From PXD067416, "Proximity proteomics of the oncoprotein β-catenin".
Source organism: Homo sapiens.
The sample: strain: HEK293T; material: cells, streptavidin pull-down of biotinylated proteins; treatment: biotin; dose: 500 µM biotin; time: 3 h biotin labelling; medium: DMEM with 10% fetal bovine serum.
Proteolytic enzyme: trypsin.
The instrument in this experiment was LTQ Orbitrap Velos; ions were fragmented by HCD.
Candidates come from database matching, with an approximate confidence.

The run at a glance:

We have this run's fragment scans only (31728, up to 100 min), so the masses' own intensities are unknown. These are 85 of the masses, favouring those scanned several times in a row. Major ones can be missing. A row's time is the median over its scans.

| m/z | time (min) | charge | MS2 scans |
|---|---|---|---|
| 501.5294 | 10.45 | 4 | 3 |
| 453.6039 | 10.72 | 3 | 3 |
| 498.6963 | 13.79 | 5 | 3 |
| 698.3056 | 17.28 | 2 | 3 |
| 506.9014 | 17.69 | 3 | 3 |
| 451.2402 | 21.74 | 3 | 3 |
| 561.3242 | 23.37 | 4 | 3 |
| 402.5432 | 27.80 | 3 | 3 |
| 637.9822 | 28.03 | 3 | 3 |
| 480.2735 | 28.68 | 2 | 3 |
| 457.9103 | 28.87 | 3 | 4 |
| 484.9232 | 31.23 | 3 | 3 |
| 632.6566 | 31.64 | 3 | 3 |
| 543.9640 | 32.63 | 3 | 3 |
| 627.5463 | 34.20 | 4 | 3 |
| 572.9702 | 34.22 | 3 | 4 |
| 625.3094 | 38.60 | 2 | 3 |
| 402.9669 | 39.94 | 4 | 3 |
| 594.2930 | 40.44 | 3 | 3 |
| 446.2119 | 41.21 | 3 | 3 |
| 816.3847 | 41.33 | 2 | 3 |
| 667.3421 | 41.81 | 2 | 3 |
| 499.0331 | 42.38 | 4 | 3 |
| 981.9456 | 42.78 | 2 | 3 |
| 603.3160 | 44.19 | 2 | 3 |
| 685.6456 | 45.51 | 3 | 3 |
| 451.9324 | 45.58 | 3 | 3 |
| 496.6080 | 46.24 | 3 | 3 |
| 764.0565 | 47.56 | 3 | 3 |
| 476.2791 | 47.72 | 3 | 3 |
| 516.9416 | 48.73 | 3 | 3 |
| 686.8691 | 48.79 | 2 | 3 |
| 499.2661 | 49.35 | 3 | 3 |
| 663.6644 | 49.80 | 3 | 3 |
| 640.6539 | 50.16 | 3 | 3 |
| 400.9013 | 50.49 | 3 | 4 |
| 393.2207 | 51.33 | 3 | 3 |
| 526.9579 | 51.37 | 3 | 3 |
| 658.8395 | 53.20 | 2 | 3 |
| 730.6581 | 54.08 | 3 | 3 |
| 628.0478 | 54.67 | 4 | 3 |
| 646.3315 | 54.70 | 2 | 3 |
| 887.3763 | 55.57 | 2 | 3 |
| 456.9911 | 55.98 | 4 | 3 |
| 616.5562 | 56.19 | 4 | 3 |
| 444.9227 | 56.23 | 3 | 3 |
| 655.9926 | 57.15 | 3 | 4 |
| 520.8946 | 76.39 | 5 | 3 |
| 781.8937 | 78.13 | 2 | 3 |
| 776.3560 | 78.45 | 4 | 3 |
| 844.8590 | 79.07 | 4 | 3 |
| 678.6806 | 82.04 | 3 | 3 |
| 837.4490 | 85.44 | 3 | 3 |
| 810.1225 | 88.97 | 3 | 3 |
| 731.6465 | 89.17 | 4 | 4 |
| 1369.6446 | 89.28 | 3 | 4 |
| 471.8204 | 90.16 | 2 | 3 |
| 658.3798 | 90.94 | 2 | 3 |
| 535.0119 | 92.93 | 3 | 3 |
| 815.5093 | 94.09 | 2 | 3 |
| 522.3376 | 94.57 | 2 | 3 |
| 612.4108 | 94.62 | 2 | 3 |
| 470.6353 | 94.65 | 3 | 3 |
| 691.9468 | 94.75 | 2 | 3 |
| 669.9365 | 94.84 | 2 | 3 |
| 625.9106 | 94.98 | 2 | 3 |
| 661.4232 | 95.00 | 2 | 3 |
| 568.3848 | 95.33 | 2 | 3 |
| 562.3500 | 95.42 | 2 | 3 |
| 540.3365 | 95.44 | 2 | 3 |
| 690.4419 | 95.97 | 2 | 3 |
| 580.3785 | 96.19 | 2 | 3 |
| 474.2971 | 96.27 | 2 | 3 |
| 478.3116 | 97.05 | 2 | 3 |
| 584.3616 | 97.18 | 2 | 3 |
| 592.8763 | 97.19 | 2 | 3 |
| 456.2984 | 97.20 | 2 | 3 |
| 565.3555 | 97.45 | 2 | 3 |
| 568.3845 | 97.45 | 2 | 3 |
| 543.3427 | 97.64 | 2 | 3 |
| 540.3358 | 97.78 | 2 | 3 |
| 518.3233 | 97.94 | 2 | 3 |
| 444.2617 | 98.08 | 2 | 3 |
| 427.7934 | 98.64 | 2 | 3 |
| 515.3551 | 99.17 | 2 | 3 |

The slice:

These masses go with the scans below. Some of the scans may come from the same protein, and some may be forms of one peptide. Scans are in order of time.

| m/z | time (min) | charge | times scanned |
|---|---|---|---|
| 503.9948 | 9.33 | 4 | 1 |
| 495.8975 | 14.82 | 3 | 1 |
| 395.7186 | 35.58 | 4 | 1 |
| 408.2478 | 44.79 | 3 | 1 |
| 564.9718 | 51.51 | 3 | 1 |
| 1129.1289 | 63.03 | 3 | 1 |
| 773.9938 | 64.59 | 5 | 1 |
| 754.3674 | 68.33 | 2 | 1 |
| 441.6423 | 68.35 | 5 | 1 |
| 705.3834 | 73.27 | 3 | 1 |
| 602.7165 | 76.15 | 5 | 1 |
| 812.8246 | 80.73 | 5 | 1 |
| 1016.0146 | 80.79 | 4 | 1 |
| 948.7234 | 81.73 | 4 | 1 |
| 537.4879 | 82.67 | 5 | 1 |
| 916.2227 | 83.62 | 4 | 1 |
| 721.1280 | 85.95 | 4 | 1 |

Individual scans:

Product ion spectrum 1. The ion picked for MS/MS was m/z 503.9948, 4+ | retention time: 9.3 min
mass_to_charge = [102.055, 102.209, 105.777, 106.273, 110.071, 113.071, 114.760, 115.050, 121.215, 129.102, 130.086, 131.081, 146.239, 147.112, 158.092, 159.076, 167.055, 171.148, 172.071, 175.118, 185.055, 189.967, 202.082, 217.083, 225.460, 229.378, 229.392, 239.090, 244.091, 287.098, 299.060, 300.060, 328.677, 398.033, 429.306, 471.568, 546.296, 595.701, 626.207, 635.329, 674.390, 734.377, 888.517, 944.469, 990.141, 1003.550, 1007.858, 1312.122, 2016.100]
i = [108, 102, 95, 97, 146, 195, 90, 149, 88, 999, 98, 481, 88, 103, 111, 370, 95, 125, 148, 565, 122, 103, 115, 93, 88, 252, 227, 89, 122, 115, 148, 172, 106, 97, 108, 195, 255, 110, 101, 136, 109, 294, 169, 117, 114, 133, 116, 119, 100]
Assignments:
m/z 175.118: y1
m/z 546.296: y4
m/z 674.390: y5
m/z 888.517: y7
m/z 1003.550: y8
m/z 635.329: y10++
m/z 734.377: y12++
m/z 159.076: b2
m/z 158.092: y1-NH3
m/z 131.081: a2
m/z 287.098: int. NGD
m/z 102.055: imm E
m/z 110.071: imm H
Best hit: ASNGDTPTHEDLTKNKER (0.90)
Source protein: Protein 4.1 (EPB41, P11171)

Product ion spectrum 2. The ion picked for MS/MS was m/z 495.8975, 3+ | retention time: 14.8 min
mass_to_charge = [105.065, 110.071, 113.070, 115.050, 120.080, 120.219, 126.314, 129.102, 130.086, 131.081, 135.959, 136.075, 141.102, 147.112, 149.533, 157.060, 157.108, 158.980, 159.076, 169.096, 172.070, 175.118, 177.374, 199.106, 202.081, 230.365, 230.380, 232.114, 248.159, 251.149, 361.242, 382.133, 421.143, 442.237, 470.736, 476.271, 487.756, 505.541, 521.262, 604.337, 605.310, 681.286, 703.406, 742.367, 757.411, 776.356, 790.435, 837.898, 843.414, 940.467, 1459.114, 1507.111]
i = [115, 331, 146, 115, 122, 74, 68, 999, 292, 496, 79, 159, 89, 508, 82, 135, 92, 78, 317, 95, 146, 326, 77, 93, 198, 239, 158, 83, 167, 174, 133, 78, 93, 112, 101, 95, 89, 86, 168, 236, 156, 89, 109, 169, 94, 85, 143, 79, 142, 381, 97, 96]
Against scan 1, the neutral mass is about 527.28 Da lighter. Shared peaks include that scan's b2. Shifted by that mass, divided by the ion's charge: scan 1's y5 to 147.112 (y1 here), y7 to 361.242 (y3 here), y8 to 476.271 (y4 here), y12++ to 470.736 (y8++ here).
Assignments:
m/z 147.112: y1
m/z 248.159: y2
m/z 361.242: y3
m/z 476.271: y4
m/z 605.310: y5
m/z 742.367: y6
m/z 843.414: y7
m/z 940.467: y8
m/z 470.736: y8++
m/z 521.262: y9++
m/z 159.076: b2
m/z 129.102: y1-H2O
m/z 130.086: y1-NH3
m/z 131.081: a2
m/z 382.133: int. HED
m/z 110.071: imm H
Best hit: ASNGDTPTHEDLTK (0.99)
Source protein: Protein 4.1 (EPB41, P11171)

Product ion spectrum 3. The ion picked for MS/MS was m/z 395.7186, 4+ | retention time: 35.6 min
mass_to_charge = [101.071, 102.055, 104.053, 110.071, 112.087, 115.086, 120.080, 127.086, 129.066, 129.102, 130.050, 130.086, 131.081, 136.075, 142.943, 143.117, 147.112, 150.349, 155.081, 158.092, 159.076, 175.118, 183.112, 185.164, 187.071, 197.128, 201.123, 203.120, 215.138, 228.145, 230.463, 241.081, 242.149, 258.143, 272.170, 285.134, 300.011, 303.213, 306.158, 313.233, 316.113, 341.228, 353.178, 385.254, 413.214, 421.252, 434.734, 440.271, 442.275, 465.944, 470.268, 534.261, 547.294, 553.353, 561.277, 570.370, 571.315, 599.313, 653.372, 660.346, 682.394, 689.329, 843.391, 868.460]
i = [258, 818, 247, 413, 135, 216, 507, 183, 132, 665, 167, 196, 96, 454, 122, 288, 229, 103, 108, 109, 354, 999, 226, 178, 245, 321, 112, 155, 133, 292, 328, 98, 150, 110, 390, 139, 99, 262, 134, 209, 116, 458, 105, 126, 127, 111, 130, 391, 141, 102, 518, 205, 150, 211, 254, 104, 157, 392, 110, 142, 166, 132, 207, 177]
Assignments:
m/z 175.118: y1
m/z 303.213: y2
m/z 440.271: y3
m/z 553.353: y4
m/z 682.394: y5
m/z 868.460: y7
m/z 434.734: y7++
m/z 228.145: b2
m/z 341.228: b3
m/z 470.268: b4
m/z 599.313: b5
m/z 158.092: y1-NH3
m/z 313.233: a3
m/z 442.275: a4
m/z 571.315: a5
m/z 316.113: int. GEE
m/z 102.055: imm E
m/z 110.071: imm H
m/z 112.087: imm R-NH3
Best hit: RALEELGEELHKR (0.99)
Source protein: Kinesin-like protein KIF7 (KIF7, Q2M1P5)

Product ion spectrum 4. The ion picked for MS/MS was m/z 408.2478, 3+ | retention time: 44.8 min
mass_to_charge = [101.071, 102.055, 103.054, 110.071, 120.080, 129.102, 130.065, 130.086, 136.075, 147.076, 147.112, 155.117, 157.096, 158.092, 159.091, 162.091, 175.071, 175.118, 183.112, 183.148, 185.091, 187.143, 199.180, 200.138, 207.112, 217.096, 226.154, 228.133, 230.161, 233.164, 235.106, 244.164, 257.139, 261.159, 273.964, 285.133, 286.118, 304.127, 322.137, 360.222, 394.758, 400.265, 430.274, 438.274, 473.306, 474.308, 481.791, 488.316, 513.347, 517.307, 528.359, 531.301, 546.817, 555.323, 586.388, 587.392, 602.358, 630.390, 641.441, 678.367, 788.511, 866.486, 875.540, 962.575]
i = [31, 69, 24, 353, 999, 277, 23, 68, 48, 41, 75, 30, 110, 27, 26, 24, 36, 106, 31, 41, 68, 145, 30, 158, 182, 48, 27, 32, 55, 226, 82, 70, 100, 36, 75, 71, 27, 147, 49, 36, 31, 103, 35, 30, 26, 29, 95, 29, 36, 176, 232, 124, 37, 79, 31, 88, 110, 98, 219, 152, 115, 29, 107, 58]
Assignments:
m/z 147.112: y1
m/z 244.164: y2
m/z 400.265: y3
m/z 528.359: y4
m/z 641.441: y5
m/z 788.511: y6
m/z 394.758: y6++
m/z 875.540: y7
m/z 438.274: y7++
m/z 962.575: y8
m/z 481.791: y8++
m/z 555.323: y9++
m/z 261.159: b2
m/z 129.102: y1-H2O
m/z 130.086: y1-NH3
m/z 226.154: y2-H2O
m/z 546.817: y9-NH3++
m/z 233.164: a2
m/z 147.076: int. SS-CO
m/z 175.071: int. SS
m/z 207.112: int. FS-CO
m/z 217.096: int. FS-H2O
m/z 235.106: int. FS
m/z 304.127: int. FSS-H2O
m/z 322.137: int. FSS
m/z 120.080: imm F
Best hit: LFSSFLKRPK (0.99)
Source protein: Protein 4.1 (EPB41, P11171)

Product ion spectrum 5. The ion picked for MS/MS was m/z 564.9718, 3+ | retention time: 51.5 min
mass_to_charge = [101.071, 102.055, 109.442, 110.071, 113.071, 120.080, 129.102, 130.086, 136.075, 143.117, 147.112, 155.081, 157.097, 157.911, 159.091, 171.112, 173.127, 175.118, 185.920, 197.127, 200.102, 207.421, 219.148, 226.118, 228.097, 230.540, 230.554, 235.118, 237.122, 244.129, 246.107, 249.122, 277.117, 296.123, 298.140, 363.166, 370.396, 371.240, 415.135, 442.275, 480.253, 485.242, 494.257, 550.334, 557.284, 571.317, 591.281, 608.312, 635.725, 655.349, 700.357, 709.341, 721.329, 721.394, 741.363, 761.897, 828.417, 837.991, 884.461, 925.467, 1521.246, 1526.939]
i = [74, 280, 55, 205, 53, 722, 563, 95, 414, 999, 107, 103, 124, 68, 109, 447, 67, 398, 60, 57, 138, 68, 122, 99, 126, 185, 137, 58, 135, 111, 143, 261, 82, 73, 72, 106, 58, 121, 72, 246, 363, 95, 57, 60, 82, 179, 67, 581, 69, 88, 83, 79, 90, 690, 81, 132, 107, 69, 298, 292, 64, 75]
Assignments:
m/z 175.118: y1
m/z 371.240: y3
m/z 442.275: y4
m/z 571.317: y5
m/z 700.357: y6
m/z 828.417: y8
m/z 925.467: y9
m/z 761.897: y14++
m/z 171.112: b2
m/z 655.349: b6
m/z 143.117: a2
m/z 226.118: int. PGA
m/z 298.140: int. EAP
m/z 485.242: int. EAQR
m/z 101.071: imm Q
m/z 102.055: imm E
Best hit: GLEAQRLPGAEEAPVR (0.99)
Source protein: Kinesin-like protein KIF7 (KIF7, Q2M1P5)
Probably co-isolated: SGTYLQGTFR/2 at m/z 565.28, with b3 246.107, y4 480.253, y5 608.312, y6 721.394, y7 884.461

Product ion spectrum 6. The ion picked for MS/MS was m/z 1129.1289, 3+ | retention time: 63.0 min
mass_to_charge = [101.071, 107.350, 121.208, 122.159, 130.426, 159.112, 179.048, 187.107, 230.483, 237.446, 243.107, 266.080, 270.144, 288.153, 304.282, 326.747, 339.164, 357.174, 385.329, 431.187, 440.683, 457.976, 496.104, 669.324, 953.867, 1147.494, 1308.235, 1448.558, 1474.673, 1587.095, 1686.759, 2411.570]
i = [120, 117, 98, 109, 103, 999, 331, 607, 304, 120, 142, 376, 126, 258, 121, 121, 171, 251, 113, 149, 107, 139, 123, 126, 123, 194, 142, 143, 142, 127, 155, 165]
Assignments: nothing assigned
Best hit: none found

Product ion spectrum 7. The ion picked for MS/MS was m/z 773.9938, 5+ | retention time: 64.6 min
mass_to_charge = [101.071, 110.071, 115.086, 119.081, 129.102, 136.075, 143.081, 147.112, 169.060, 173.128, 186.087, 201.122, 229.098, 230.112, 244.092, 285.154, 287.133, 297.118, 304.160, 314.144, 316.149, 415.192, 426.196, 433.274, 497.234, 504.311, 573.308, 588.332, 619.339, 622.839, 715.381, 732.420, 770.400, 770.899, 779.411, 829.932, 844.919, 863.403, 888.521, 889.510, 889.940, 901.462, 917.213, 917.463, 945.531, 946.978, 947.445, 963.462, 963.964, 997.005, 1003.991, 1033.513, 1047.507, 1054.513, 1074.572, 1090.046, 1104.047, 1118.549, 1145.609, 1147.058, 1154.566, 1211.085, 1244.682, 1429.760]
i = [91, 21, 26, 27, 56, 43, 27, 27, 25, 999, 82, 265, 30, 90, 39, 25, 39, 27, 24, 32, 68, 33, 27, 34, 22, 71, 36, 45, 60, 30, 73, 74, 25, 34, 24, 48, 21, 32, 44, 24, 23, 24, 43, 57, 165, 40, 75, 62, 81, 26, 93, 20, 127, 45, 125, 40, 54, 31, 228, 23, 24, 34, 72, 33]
Assignments:
m/z 147.112: y1
m/z 433.274: y4
m/z 504.311: y5
m/z 619.339: y6
m/z 732.420: y7
m/z 945.531: y10
m/z 1074.572: y11
m/z 1145.609: y12
m/z 573.308: y12++
m/z 1244.682: y13
m/z 622.839: y13++
m/z 1429.760: y15
m/z 715.381: y15++
m/z 779.411: y16++
m/z 829.932: y17++
m/z 201.122: b2
m/z 316.149: b3
m/z 963.462: b20++
m/z 1047.507: b22++
m/z 1104.047: b23++
m/z 1154.566: b24++
m/z 129.102: y1-H2O
m/z 770.899: y16-NH3++
m/z 426.196: b5-H2O
m/z 497.234: b6-H2O
m/z 173.128: a2
m/z 115.086: int. AA-CO
m/z 143.081: int. AA
m/z 186.087: int. QG
m/z 230.112: int. TQ
m/z 244.092: int. DGA
m/z 285.154: int. GQV
m/z 287.133: int. TQG
m/z 314.144: int. QGQ
m/z 415.192: int. TQGQ
m/z 101.071: imm Q
m/z 963.964: b20++ isotope
Best hit: SLDGAAAVDSADRSPRPTSAPAITQGQVAEGGVLDASAKK via the M+1 peak (0.90)
Source protein: Protein 4.1 (EPB41, P11171)

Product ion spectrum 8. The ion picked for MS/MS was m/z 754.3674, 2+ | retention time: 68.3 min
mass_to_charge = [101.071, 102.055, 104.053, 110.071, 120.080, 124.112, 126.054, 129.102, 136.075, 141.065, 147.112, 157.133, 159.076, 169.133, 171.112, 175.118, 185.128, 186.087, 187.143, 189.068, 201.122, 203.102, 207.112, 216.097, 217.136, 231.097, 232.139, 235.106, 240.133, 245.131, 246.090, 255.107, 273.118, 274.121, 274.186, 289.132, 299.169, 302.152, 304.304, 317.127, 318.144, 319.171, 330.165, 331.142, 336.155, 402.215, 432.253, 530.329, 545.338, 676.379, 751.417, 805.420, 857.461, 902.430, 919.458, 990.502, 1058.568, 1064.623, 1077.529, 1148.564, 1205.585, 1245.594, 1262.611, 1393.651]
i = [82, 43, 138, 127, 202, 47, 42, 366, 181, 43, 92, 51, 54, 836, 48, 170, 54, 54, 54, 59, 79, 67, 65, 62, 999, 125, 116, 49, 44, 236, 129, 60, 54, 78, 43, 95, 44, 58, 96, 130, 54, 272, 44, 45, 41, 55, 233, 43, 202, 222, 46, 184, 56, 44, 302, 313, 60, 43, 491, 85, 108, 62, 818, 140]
Assignments:
m/z 175.118: y1
m/z 232.139: y2
m/z 319.171: y3
m/z 432.253: y4
m/z 545.338: y5
m/z 676.379: y6
m/z 805.420: y7
m/z 919.458: y8
m/z 990.502: y9
m/z 1077.529: y10
m/z 1148.564: y11
m/z 1205.585: y12
m/z 1262.611: y13
m/z 1393.651: y14
m/z 245.131: b2
m/z 302.152: b3
m/z 902.430: y8-NH3
m/z 1245.594: y13-NH3
m/z 217.136: a2
m/z 141.065: int. AS-H2O
m/z 159.076: int. AS
m/z 186.087: int. AN
m/z 189.068: int. MG
m/z 201.122: int. LS
m/z 216.097: int. GAS
m/z 246.090: int. MGG
m/z 255.107: int. SAN-H2O
m/z 273.118: int. SAN
m/z 317.127: int. MGGA
m/z 102.055: imm E
m/z 104.053: imm M
Best hit: IMGGASANEMLLSGR via the M+1 peak (0.90)
Source protein: Chromodomain Y-like protein (CDYL, Q9Y232)

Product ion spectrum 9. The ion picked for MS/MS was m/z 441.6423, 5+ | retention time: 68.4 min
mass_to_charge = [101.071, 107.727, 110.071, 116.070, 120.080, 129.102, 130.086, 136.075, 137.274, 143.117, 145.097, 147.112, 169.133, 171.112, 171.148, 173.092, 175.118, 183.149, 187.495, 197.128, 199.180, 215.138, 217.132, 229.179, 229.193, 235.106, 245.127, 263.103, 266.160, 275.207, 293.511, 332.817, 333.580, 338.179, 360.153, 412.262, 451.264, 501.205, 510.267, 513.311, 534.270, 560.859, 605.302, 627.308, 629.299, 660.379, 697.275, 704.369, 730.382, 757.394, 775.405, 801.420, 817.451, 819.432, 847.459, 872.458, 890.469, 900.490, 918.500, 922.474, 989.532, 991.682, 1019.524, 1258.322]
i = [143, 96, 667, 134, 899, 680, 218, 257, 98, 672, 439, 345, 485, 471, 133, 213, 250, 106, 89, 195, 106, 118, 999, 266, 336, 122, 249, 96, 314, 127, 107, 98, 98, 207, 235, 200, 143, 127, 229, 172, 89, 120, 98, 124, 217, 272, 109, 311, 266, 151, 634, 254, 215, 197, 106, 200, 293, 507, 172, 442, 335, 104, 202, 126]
Assignments:
m/z 147.112: y1
m/z 275.207: y2
m/z 412.262: y3
m/z 513.311: y4
m/z 660.379: y5
m/z 775.405: y6
m/z 922.474: y7
m/z 1019.524: y8
m/z 510.267: y8++
m/z 171.112: b2
m/z 704.369: b6
m/z 817.451: b7
m/z 918.500: b8
m/z 989.532: b9
m/z 129.102: y1-H2O
m/z 130.086: y1-NH3
m/z 757.394: y6-H2O
m/z 900.490: b8-H2O
m/z 143.117: a2
m/z 145.097: int. TA-CO
m/z 169.133: int. PV-CO
m/z 173.092: int. TA
m/z 197.128: int. PV
m/z 215.138: int. TI
m/z 217.132: int. PF-CO
m/z 235.106: int. FD-CO
m/z 245.127: int. PF
m/z 263.103: int. FD
m/z 266.160: int. HK
m/z 360.153: int. PFD
m/z 501.205: int. DFTH
m/z 534.270: int. FRET
m/z 110.071: imm H
m/z 120.080: imm F
Best hit: VAFRETITAPVPFDFTHKK (0.99)
Source protein: Elongation factor G, mitochondrial (GFM1, Q96RP9)

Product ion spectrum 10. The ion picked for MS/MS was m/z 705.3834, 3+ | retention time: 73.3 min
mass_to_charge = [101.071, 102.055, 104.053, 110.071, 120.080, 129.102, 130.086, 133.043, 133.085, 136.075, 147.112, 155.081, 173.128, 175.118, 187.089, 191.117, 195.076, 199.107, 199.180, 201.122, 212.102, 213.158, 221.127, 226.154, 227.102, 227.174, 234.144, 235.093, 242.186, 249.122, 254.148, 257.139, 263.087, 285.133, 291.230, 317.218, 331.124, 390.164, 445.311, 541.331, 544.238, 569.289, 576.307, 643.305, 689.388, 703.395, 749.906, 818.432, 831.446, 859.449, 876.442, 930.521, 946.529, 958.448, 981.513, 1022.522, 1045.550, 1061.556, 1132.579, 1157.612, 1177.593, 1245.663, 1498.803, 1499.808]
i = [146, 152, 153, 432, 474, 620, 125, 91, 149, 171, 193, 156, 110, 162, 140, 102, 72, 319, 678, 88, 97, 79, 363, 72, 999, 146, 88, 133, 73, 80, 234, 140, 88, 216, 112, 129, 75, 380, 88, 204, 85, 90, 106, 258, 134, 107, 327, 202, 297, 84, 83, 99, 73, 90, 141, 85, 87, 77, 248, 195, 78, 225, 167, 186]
Assignments:
m/z 147.112: y1
m/z 317.218: y3
m/z 445.311: y4
m/z 703.395: y6
m/z 831.446: y7
m/z 930.521: y8
m/z 1045.550: y9
m/z 1132.579: y10
m/z 1245.663: y11
m/z 1498.803: y14
m/z 749.906: y14++
m/z 227.174: b2
m/z 129.102: y1-H2O
m/z 130.086: y1-NH3
m/z 242.186: y2-H2O
m/z 199.180: a2
m/z 254.148: int. PGV
m/z 390.164: int. PEY
m/z 544.238: int. PEYPG
m/z 569.289: int. PGVLSD
m/z 643.305: int. PEYPGV
m/z 101.071: imm Q
m/z 102.055: imm E
m/z 136.075: imm Y
m/z 1499.808: y14 isotope
Best hit: LLPEYPGVLSDVQEEKGIK (0.99)
Source protein: Dihydrofolate reductase (DHFR, P00374)

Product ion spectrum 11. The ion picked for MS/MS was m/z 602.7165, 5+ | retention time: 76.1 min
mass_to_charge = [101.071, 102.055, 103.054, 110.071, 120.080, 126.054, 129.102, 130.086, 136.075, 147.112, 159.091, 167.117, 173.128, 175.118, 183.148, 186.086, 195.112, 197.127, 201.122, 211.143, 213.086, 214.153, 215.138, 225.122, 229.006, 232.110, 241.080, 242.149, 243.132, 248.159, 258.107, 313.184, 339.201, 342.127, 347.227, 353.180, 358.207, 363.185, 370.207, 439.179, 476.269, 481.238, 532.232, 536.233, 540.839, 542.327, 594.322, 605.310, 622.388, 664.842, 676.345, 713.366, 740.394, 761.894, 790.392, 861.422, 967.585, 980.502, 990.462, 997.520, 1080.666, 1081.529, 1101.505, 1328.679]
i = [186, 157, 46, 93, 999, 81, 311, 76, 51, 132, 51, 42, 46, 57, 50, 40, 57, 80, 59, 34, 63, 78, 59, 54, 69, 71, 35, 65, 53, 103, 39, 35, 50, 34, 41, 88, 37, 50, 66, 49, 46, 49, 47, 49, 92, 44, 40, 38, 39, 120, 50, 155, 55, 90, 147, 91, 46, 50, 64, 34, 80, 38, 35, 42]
Assignments:
m/z 147.112: y1
m/z 248.159: y2
m/z 347.227: y3
m/z 622.388: y5
m/z 1328.679: y11
m/z 664.842: y11++
m/z 713.366: y12++
m/z 761.894: y13++
m/z 242.149: b2
m/z 370.207: b3
m/z 740.394: b6
m/z 997.520: b8
m/z 129.102: y1-H2O
m/z 130.086: y1-NH3
m/z 225.122: b2-NH3
m/z 353.180: b3-NH3
m/z 481.238: b4-NH3
m/z 594.322: b5-NH3
m/z 980.502: b8-NH3
m/z 101.071: a1
m/z 214.153: a2
m/z 167.117: int. PP-CO
m/z 173.128: int. VT-CO
m/z 195.112: int. PP
m/z 201.122: int. VT
m/z 215.138: int. LE-CO
m/z 243.132: int. LE
m/z 342.127: int. PED
m/z 439.179: int. PPED
m/z 536.233: int. PPPED
m/z 102.055: imm E
m/z 110.071: imm H
m/z 120.080: imm F
Best hit: QLQQLEKELETFPPPEDLHDKFVTK (0.90)
Source protein: Protein diaphanous homolog 3 (DIAPH3, Q9NSV4)

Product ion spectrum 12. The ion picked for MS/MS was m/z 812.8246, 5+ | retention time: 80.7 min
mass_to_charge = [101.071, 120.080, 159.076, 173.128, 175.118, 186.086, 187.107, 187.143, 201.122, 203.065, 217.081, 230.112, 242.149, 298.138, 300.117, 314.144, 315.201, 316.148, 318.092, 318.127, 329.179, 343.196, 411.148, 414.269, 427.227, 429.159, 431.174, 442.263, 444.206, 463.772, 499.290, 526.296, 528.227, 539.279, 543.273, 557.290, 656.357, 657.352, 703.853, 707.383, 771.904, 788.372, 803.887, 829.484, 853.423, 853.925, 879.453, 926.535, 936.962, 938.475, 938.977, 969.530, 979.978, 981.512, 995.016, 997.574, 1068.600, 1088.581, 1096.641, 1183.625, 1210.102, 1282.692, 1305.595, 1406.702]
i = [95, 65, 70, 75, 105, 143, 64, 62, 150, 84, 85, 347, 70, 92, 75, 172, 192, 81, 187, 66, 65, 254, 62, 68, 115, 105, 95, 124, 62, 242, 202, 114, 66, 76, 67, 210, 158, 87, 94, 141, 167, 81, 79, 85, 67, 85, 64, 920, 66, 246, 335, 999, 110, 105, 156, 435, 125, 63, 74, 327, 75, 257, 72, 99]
Assignments:
m/z 175.118: y1
m/z 829.484: y7
m/z 926.535: y8
m/z 463.772: y8++
m/z 997.574: y9
m/z 499.290: y9++
m/z 1096.641: y10
m/z 707.383: y13++
m/z 771.904: y14++
m/z 979.978: y18++
m/z 186.086: b2
m/z 314.144: b3
m/z 427.227: b4
m/z 526.296: b5
m/z 788.372: b7
m/z 803.887: b14++
m/z 853.423: b15++
m/z 938.475: b17++
m/z 995.016: b18++
m/z 1210.102: b22++
m/z 298.138: int. LSD-H2O
m/z 300.117: int. TDT-H2O
m/z 316.148: int. LSD
m/z 318.092: int. SDD
m/z 318.127: int. TDT
m/z 431.174: int. LSDD
m/z 101.071: imm Q
m/z 853.925: b15++ isotope
m/z 938.977: b17++ isotope
Best hit: GQQLVMMPNKHNVEVLGILSDDVETDTVAPGENLKIR (0.99)
Source protein: Eukaryotic peptide chain release factor GTP-binding subunit ERF3A (GSPT1, P15170)
Probably co-isolated: TGAIVDVPVGEELLGR/2 at m/z 812.95, with b2 159.076, b3 230.112, b4 343.196, b5 442.263, b6 557.290, b7 656.357, y9 969.530, y10 1068.600, y11 1183.625, y12 1282.692

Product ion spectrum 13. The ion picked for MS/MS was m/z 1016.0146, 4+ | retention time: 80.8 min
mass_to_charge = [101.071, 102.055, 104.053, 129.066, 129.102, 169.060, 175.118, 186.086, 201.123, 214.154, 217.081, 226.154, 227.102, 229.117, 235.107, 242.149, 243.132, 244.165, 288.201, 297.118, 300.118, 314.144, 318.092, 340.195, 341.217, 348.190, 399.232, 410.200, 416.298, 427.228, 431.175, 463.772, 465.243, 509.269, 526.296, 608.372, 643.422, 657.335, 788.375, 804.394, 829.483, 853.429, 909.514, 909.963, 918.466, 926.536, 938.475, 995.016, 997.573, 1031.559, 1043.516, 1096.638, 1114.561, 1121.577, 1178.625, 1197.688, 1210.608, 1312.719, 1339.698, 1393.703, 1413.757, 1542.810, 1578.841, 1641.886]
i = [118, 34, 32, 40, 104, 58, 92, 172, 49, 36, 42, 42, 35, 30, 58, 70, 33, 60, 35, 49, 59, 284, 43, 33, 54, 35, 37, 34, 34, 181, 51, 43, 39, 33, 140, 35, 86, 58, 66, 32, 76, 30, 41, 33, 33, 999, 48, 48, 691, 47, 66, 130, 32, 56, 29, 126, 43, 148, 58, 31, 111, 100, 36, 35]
Assignments:
m/z 175.118: y1
m/z 288.201: y2
m/z 416.298: y3
m/z 643.422: y5
m/z 829.483: y7
m/z 926.536: y8
m/z 463.772: y8++
m/z 997.573: y9
m/z 1096.638: y10
m/z 1197.688: y11
m/z 1312.719: y12
m/z 1413.757: y13
m/z 1542.810: y14
m/z 1641.886: y15
m/z 1121.577: y21++
m/z 186.086: b2
m/z 314.144: b3
m/z 427.228: b4
m/z 526.296: b5
m/z 657.335: b6
m/z 788.375: b7
m/z 853.429: b15++
m/z 909.963: b16++
m/z 938.475: b17++
m/z 995.016: b18++
m/z 909.514: y8-NH3
m/z 169.060: b2-NH3
m/z 297.118: b3-NH3
m/z 410.200: b4-NH3
m/z 509.269: b5-NH3
m/z 399.232: a4
m/z 201.123: int. LS
m/z 214.154: int. QL-CO
m/z 217.081: int. TD
m/z 229.117: int. VE
m/z 242.149: int. QL
m/z 318.092: int. SDD
m/z 340.195: int. PNK
m/z 341.217: int. QLV
m/z 431.175: int. LSDD
m/z 101.071: imm Q
m/z 102.055: imm E
m/z 104.053: imm M
Best hit: GQQLVMMPNKHNVEVLGILSDDVETDTVAPGENLKIR via the M+1 peak (0.98)
Source protein: Eukaryotic peptide chain release factor GTP-binding subunit ERF3A (GSPT1, P15170)

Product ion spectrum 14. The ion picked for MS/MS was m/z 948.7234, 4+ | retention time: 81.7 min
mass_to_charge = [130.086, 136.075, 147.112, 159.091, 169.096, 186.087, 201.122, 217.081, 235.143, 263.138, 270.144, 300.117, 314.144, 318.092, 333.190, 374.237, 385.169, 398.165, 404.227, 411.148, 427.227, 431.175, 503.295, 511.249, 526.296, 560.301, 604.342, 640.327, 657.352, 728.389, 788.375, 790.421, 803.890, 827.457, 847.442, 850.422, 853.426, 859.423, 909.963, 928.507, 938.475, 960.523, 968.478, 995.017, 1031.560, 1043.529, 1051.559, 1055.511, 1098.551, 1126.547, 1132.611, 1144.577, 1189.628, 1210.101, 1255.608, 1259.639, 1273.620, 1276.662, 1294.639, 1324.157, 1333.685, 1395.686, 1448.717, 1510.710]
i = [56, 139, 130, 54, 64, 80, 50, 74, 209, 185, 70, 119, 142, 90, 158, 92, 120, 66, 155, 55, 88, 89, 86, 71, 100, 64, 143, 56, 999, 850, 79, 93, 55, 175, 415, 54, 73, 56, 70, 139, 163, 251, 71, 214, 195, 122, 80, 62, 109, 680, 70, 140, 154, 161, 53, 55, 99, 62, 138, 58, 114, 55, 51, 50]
Assignments:
m/z 147.112: y1
m/z 374.237: y3
m/z 560.301: y5
m/z 728.389: y7
m/z 827.457: y8
m/z 928.507: y9
m/z 1043.529: y10
m/z 1144.577: y11
m/z 1273.620: y12
m/z 186.087: b2
m/z 314.144: b3
m/z 427.227: b4
m/z 526.296: b5
m/z 788.375: b7
m/z 803.890: b14++
m/z 853.426: b15++
m/z 909.963: b16++
m/z 938.475: b17++
m/z 995.017: b18++
m/z 1051.559: b19++
m/z 1210.101: b22++
m/z 1259.639: b23++
m/z 1324.157: b24++
m/z 130.086: y1-NH3
m/z 1255.608: y12-H2O
m/z 169.096: int. AP
m/z 201.122: int. LS
m/z 217.081: int. TD
m/z 318.092: int. SDD
m/z 398.165: int. PGEN
m/z 431.175: int. LSDD
m/z 511.249: int. PGENL
Best hit: GQQLVMMPNKHNVEVLGILSDDVETDTVAPGENLK via the M+1 peak (0.90)
Source protein: Eukaryotic peptide chain release factor GTP-binding subunit ERF3A (GSPT1, P15170)

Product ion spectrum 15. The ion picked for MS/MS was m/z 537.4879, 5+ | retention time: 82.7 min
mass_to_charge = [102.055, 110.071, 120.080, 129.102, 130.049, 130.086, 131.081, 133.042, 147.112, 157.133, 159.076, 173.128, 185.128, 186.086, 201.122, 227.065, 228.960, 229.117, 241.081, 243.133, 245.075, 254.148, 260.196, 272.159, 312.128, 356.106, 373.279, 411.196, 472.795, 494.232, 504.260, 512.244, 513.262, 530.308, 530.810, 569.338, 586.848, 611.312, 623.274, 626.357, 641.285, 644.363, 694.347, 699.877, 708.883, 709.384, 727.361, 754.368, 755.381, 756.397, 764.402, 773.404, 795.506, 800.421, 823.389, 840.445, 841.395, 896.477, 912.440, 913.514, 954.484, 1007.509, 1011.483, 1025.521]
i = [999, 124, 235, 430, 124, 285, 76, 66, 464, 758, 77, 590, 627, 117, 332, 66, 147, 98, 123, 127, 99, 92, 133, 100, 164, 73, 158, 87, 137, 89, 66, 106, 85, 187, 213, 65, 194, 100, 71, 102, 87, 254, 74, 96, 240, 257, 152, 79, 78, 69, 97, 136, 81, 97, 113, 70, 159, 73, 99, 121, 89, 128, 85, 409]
Assignments:
m/z 147.112: y1
m/z 260.196: y2
m/z 373.279: y3
m/z 472.795: y8++
m/z 530.308: y9++
m/z 586.848: y10++
m/z 644.363: y11++
m/z 708.883: y12++
m/z 773.404: y13++
m/z 185.128: b2
m/z 272.159: b3
m/z 896.477: b9
m/z 1025.521: b10
m/z 513.262: b10++
m/z 129.102: y1-H2O
m/z 130.086: y1-NH3
m/z 699.877: y12-H2O++
m/z 764.402: y13-H2O++
m/z 254.148: b3-H2O
m/z 1007.509: b10-H2O
m/z 504.260: b10-H2O++
m/z 157.133: a2
m/z 131.081: int. AS-CO
m/z 159.076: int. AS
m/z 173.128: int. SL-CO
m/z 201.122: int. SL
m/z 227.065: int. ED-H2O
m/z 229.117: int. DL
m/z 243.133: int. EL
m/z 245.075: int. ED
m/z 312.128: int. SSH
m/z 411.196: int. SSHV
m/z 102.055: imm E
m/z 110.071: imm H
m/z 530.810: y9++ isotope
m/z 709.384: y12++ isotope
Best hit: LASLSSHVTELEEDLDTARKDLIK (0.99)
Source protein: Liprin-alpha-1 (PPFIA1, Q13136)

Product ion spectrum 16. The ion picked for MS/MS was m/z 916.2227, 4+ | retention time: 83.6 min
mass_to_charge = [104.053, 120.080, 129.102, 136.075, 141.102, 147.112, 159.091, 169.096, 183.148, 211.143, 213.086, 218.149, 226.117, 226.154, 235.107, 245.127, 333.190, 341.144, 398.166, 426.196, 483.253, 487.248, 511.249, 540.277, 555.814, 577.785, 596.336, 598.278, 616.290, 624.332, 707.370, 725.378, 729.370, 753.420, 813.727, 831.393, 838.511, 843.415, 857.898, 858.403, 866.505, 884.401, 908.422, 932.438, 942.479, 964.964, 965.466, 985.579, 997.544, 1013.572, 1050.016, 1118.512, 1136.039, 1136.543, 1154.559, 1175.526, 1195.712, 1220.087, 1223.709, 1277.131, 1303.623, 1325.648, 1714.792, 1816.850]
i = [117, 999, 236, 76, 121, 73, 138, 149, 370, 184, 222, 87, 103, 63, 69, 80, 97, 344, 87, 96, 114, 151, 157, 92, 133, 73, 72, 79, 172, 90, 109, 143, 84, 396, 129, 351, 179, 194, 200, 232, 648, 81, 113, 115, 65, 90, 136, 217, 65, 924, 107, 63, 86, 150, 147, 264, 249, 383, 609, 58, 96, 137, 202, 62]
Assignments:
m/z 147.112: y1
m/z 333.190: y2
m/z 831.393: y7
m/z 932.438: y8
m/z 1118.512: y10
m/z 1175.526: y11
m/z 1303.623: y12
m/z 1714.792: y16
m/z 857.898: y16++
m/z 908.422: y17++
m/z 964.964: y18++
m/z 1050.016: y20++
m/z 1136.039: y22++
m/z 1220.087: y24++
m/z 813.727: y24+++
m/z 753.420: b7
m/z 866.505: b8
m/z 1013.572: b9
m/z 555.814: b10++
m/z 1223.709: b11
m/z 129.102: y1-H2O
m/z 838.511: a8
m/z 985.579: a9
m/z 1195.712: a11
m/z 141.102: int. PA-CO
m/z 169.096: int. PA
m/z 183.148: int. PI-CO
m/z 211.143: int. PI
m/z 213.086: int. PD
m/z 226.117: int. PAG
m/z 245.127: int. FP
m/z 341.144: int. PAGD
m/z 398.166: int. PAGDG
m/z 511.249: int. PAGDGL
m/z 540.277: int. PDAQK
m/z 120.080: imm F
m/z 159.091: imm W
m/z 858.403: y16++ isotope
m/z 965.466: y18++ isotope
m/z 1136.543: y22++ isotope
Best hit: ERPISLGIFPLPAGDGLLTPDAQKGGETPGSEQWK (0.99)
Source protein: C-Jun-amino-terminal kinase-interacting protein 4 (SPAG9, O60271)

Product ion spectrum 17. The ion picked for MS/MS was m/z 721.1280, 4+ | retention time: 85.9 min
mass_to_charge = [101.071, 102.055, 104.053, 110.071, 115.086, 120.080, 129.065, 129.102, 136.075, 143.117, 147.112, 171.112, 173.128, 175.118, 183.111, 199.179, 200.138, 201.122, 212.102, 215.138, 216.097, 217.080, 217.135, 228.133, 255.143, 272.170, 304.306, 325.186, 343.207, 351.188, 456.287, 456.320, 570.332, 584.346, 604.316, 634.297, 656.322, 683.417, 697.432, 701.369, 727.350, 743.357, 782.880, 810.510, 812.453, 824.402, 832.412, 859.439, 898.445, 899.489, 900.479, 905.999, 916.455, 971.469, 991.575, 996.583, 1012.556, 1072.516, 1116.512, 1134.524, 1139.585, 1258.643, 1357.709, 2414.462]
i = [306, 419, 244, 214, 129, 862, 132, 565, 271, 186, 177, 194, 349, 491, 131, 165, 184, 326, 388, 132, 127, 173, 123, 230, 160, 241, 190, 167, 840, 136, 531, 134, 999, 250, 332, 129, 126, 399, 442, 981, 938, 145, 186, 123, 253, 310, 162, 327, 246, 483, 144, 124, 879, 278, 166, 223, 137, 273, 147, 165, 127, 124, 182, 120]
Assignments:
m/z 175.118: y1
m/z 272.170: y2
m/z 343.207: y3
m/z 456.287: y4
m/z 570.332: y5
m/z 683.417: y6
m/z 812.453: y7
m/z 899.489: y8
m/z 1258.643: y11
m/z 1357.709: y12
m/z 727.350: b6
m/z 824.402: b7
m/z 971.469: b8
m/z 1072.516: b9
m/z 255.143: y2-NH3
m/z 173.128: int. LS-CO
m/z 183.111: int. LS-H2O
m/z 200.138: int. NL-CO
m/z 201.122: int. LS
m/z 212.102: int. PN
m/z 217.080: int. SE
m/z 228.133: int. NL
m/z 325.186: int. PNL
m/z 102.055: imm E
m/z 104.053: imm M
m/z 120.080: imm F
m/z 900.479: y8 isotope
Best hit: NMRLPDPFTPNLKVDMLSEINIAPR (0.99)
Source protein: CCR4-NOT transcription complex subunit 1 (CNOT1, A5YKK6)

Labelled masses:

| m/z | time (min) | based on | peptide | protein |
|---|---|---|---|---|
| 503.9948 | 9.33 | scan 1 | ASNGDTPTHEDLTKNKER | EPB41 |
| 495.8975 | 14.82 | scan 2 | ASNGDTPTHEDLTK | EPB41 |
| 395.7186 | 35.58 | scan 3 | RALEELGEELHKR | KIF7 |
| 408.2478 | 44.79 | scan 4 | LFSSFLKRPK | EPB41 |
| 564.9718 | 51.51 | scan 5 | GLEAQRLPGAEEAPVR | KIF7 |
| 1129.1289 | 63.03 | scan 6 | unassigned | - |
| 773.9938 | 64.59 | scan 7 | SLDGAAAVDSADRSPRPTSAPAITQGQVAEGGVLDASAKK via the M+1 peak | EPB41 |
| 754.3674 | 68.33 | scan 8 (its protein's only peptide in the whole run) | IMGGASANEMLLSGR via the M+1 peak | CDYL (rests on one peptide) |
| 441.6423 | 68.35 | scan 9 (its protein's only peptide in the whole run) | VAFRETITAPVPFDFTHKK | GFM1 (rests on one peptide) |
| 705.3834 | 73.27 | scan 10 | LLPEYPGVLSDVQEEKGIK | DHFR |
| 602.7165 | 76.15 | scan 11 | QLQQLEKELETFPPPEDLHDKFVTK | DIAPH3 |
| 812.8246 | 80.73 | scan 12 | GQQLVMMPNKHNVEVLGILSDDVETDTVAPGENLKIR | GSPT1 |
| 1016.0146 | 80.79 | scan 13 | GQQLVMMPNKHNVEVLGILSDDVETDTVAPGENLKIR via the M+1 peak | GSPT1 |
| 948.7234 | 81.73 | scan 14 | GQQLVMMPNKHNVEVLGILSDDVETDTVAPGENLK via the M+1 peak | GSPT1 |
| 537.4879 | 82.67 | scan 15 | LASLSSHVTELEEDLDTARKDLIK | PPFIA1 |
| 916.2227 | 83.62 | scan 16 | ERPISLGIFPLPAGDGLLTPDAQKGGETPGSEQWK | SPAG9 |
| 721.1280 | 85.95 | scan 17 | NMRLPDPFTPNLKVDMLSEINIAPR | CNOT1 |

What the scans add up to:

- Scans 1, 2, 4 and 7: 4 peptides of Protein 4.1 (EPB41, P11171). These scans cover residues 55-72, 82-91 and 542-581 of its 864 residues.
- Scans 3 and 5: 2 peptides of Kinesin-like protein KIF7 (KIF7, Q2M1P5). These scans cover residues 2-17 and 927-939 of its 1343 residues.
- Scans 12, 13 and 14: 2 peptides of Eukaryotic peptide chain release factor GTP-binding subunit ERF3A (GSPT1, P15170). These scans cover residues 329-365 of its 499 residues.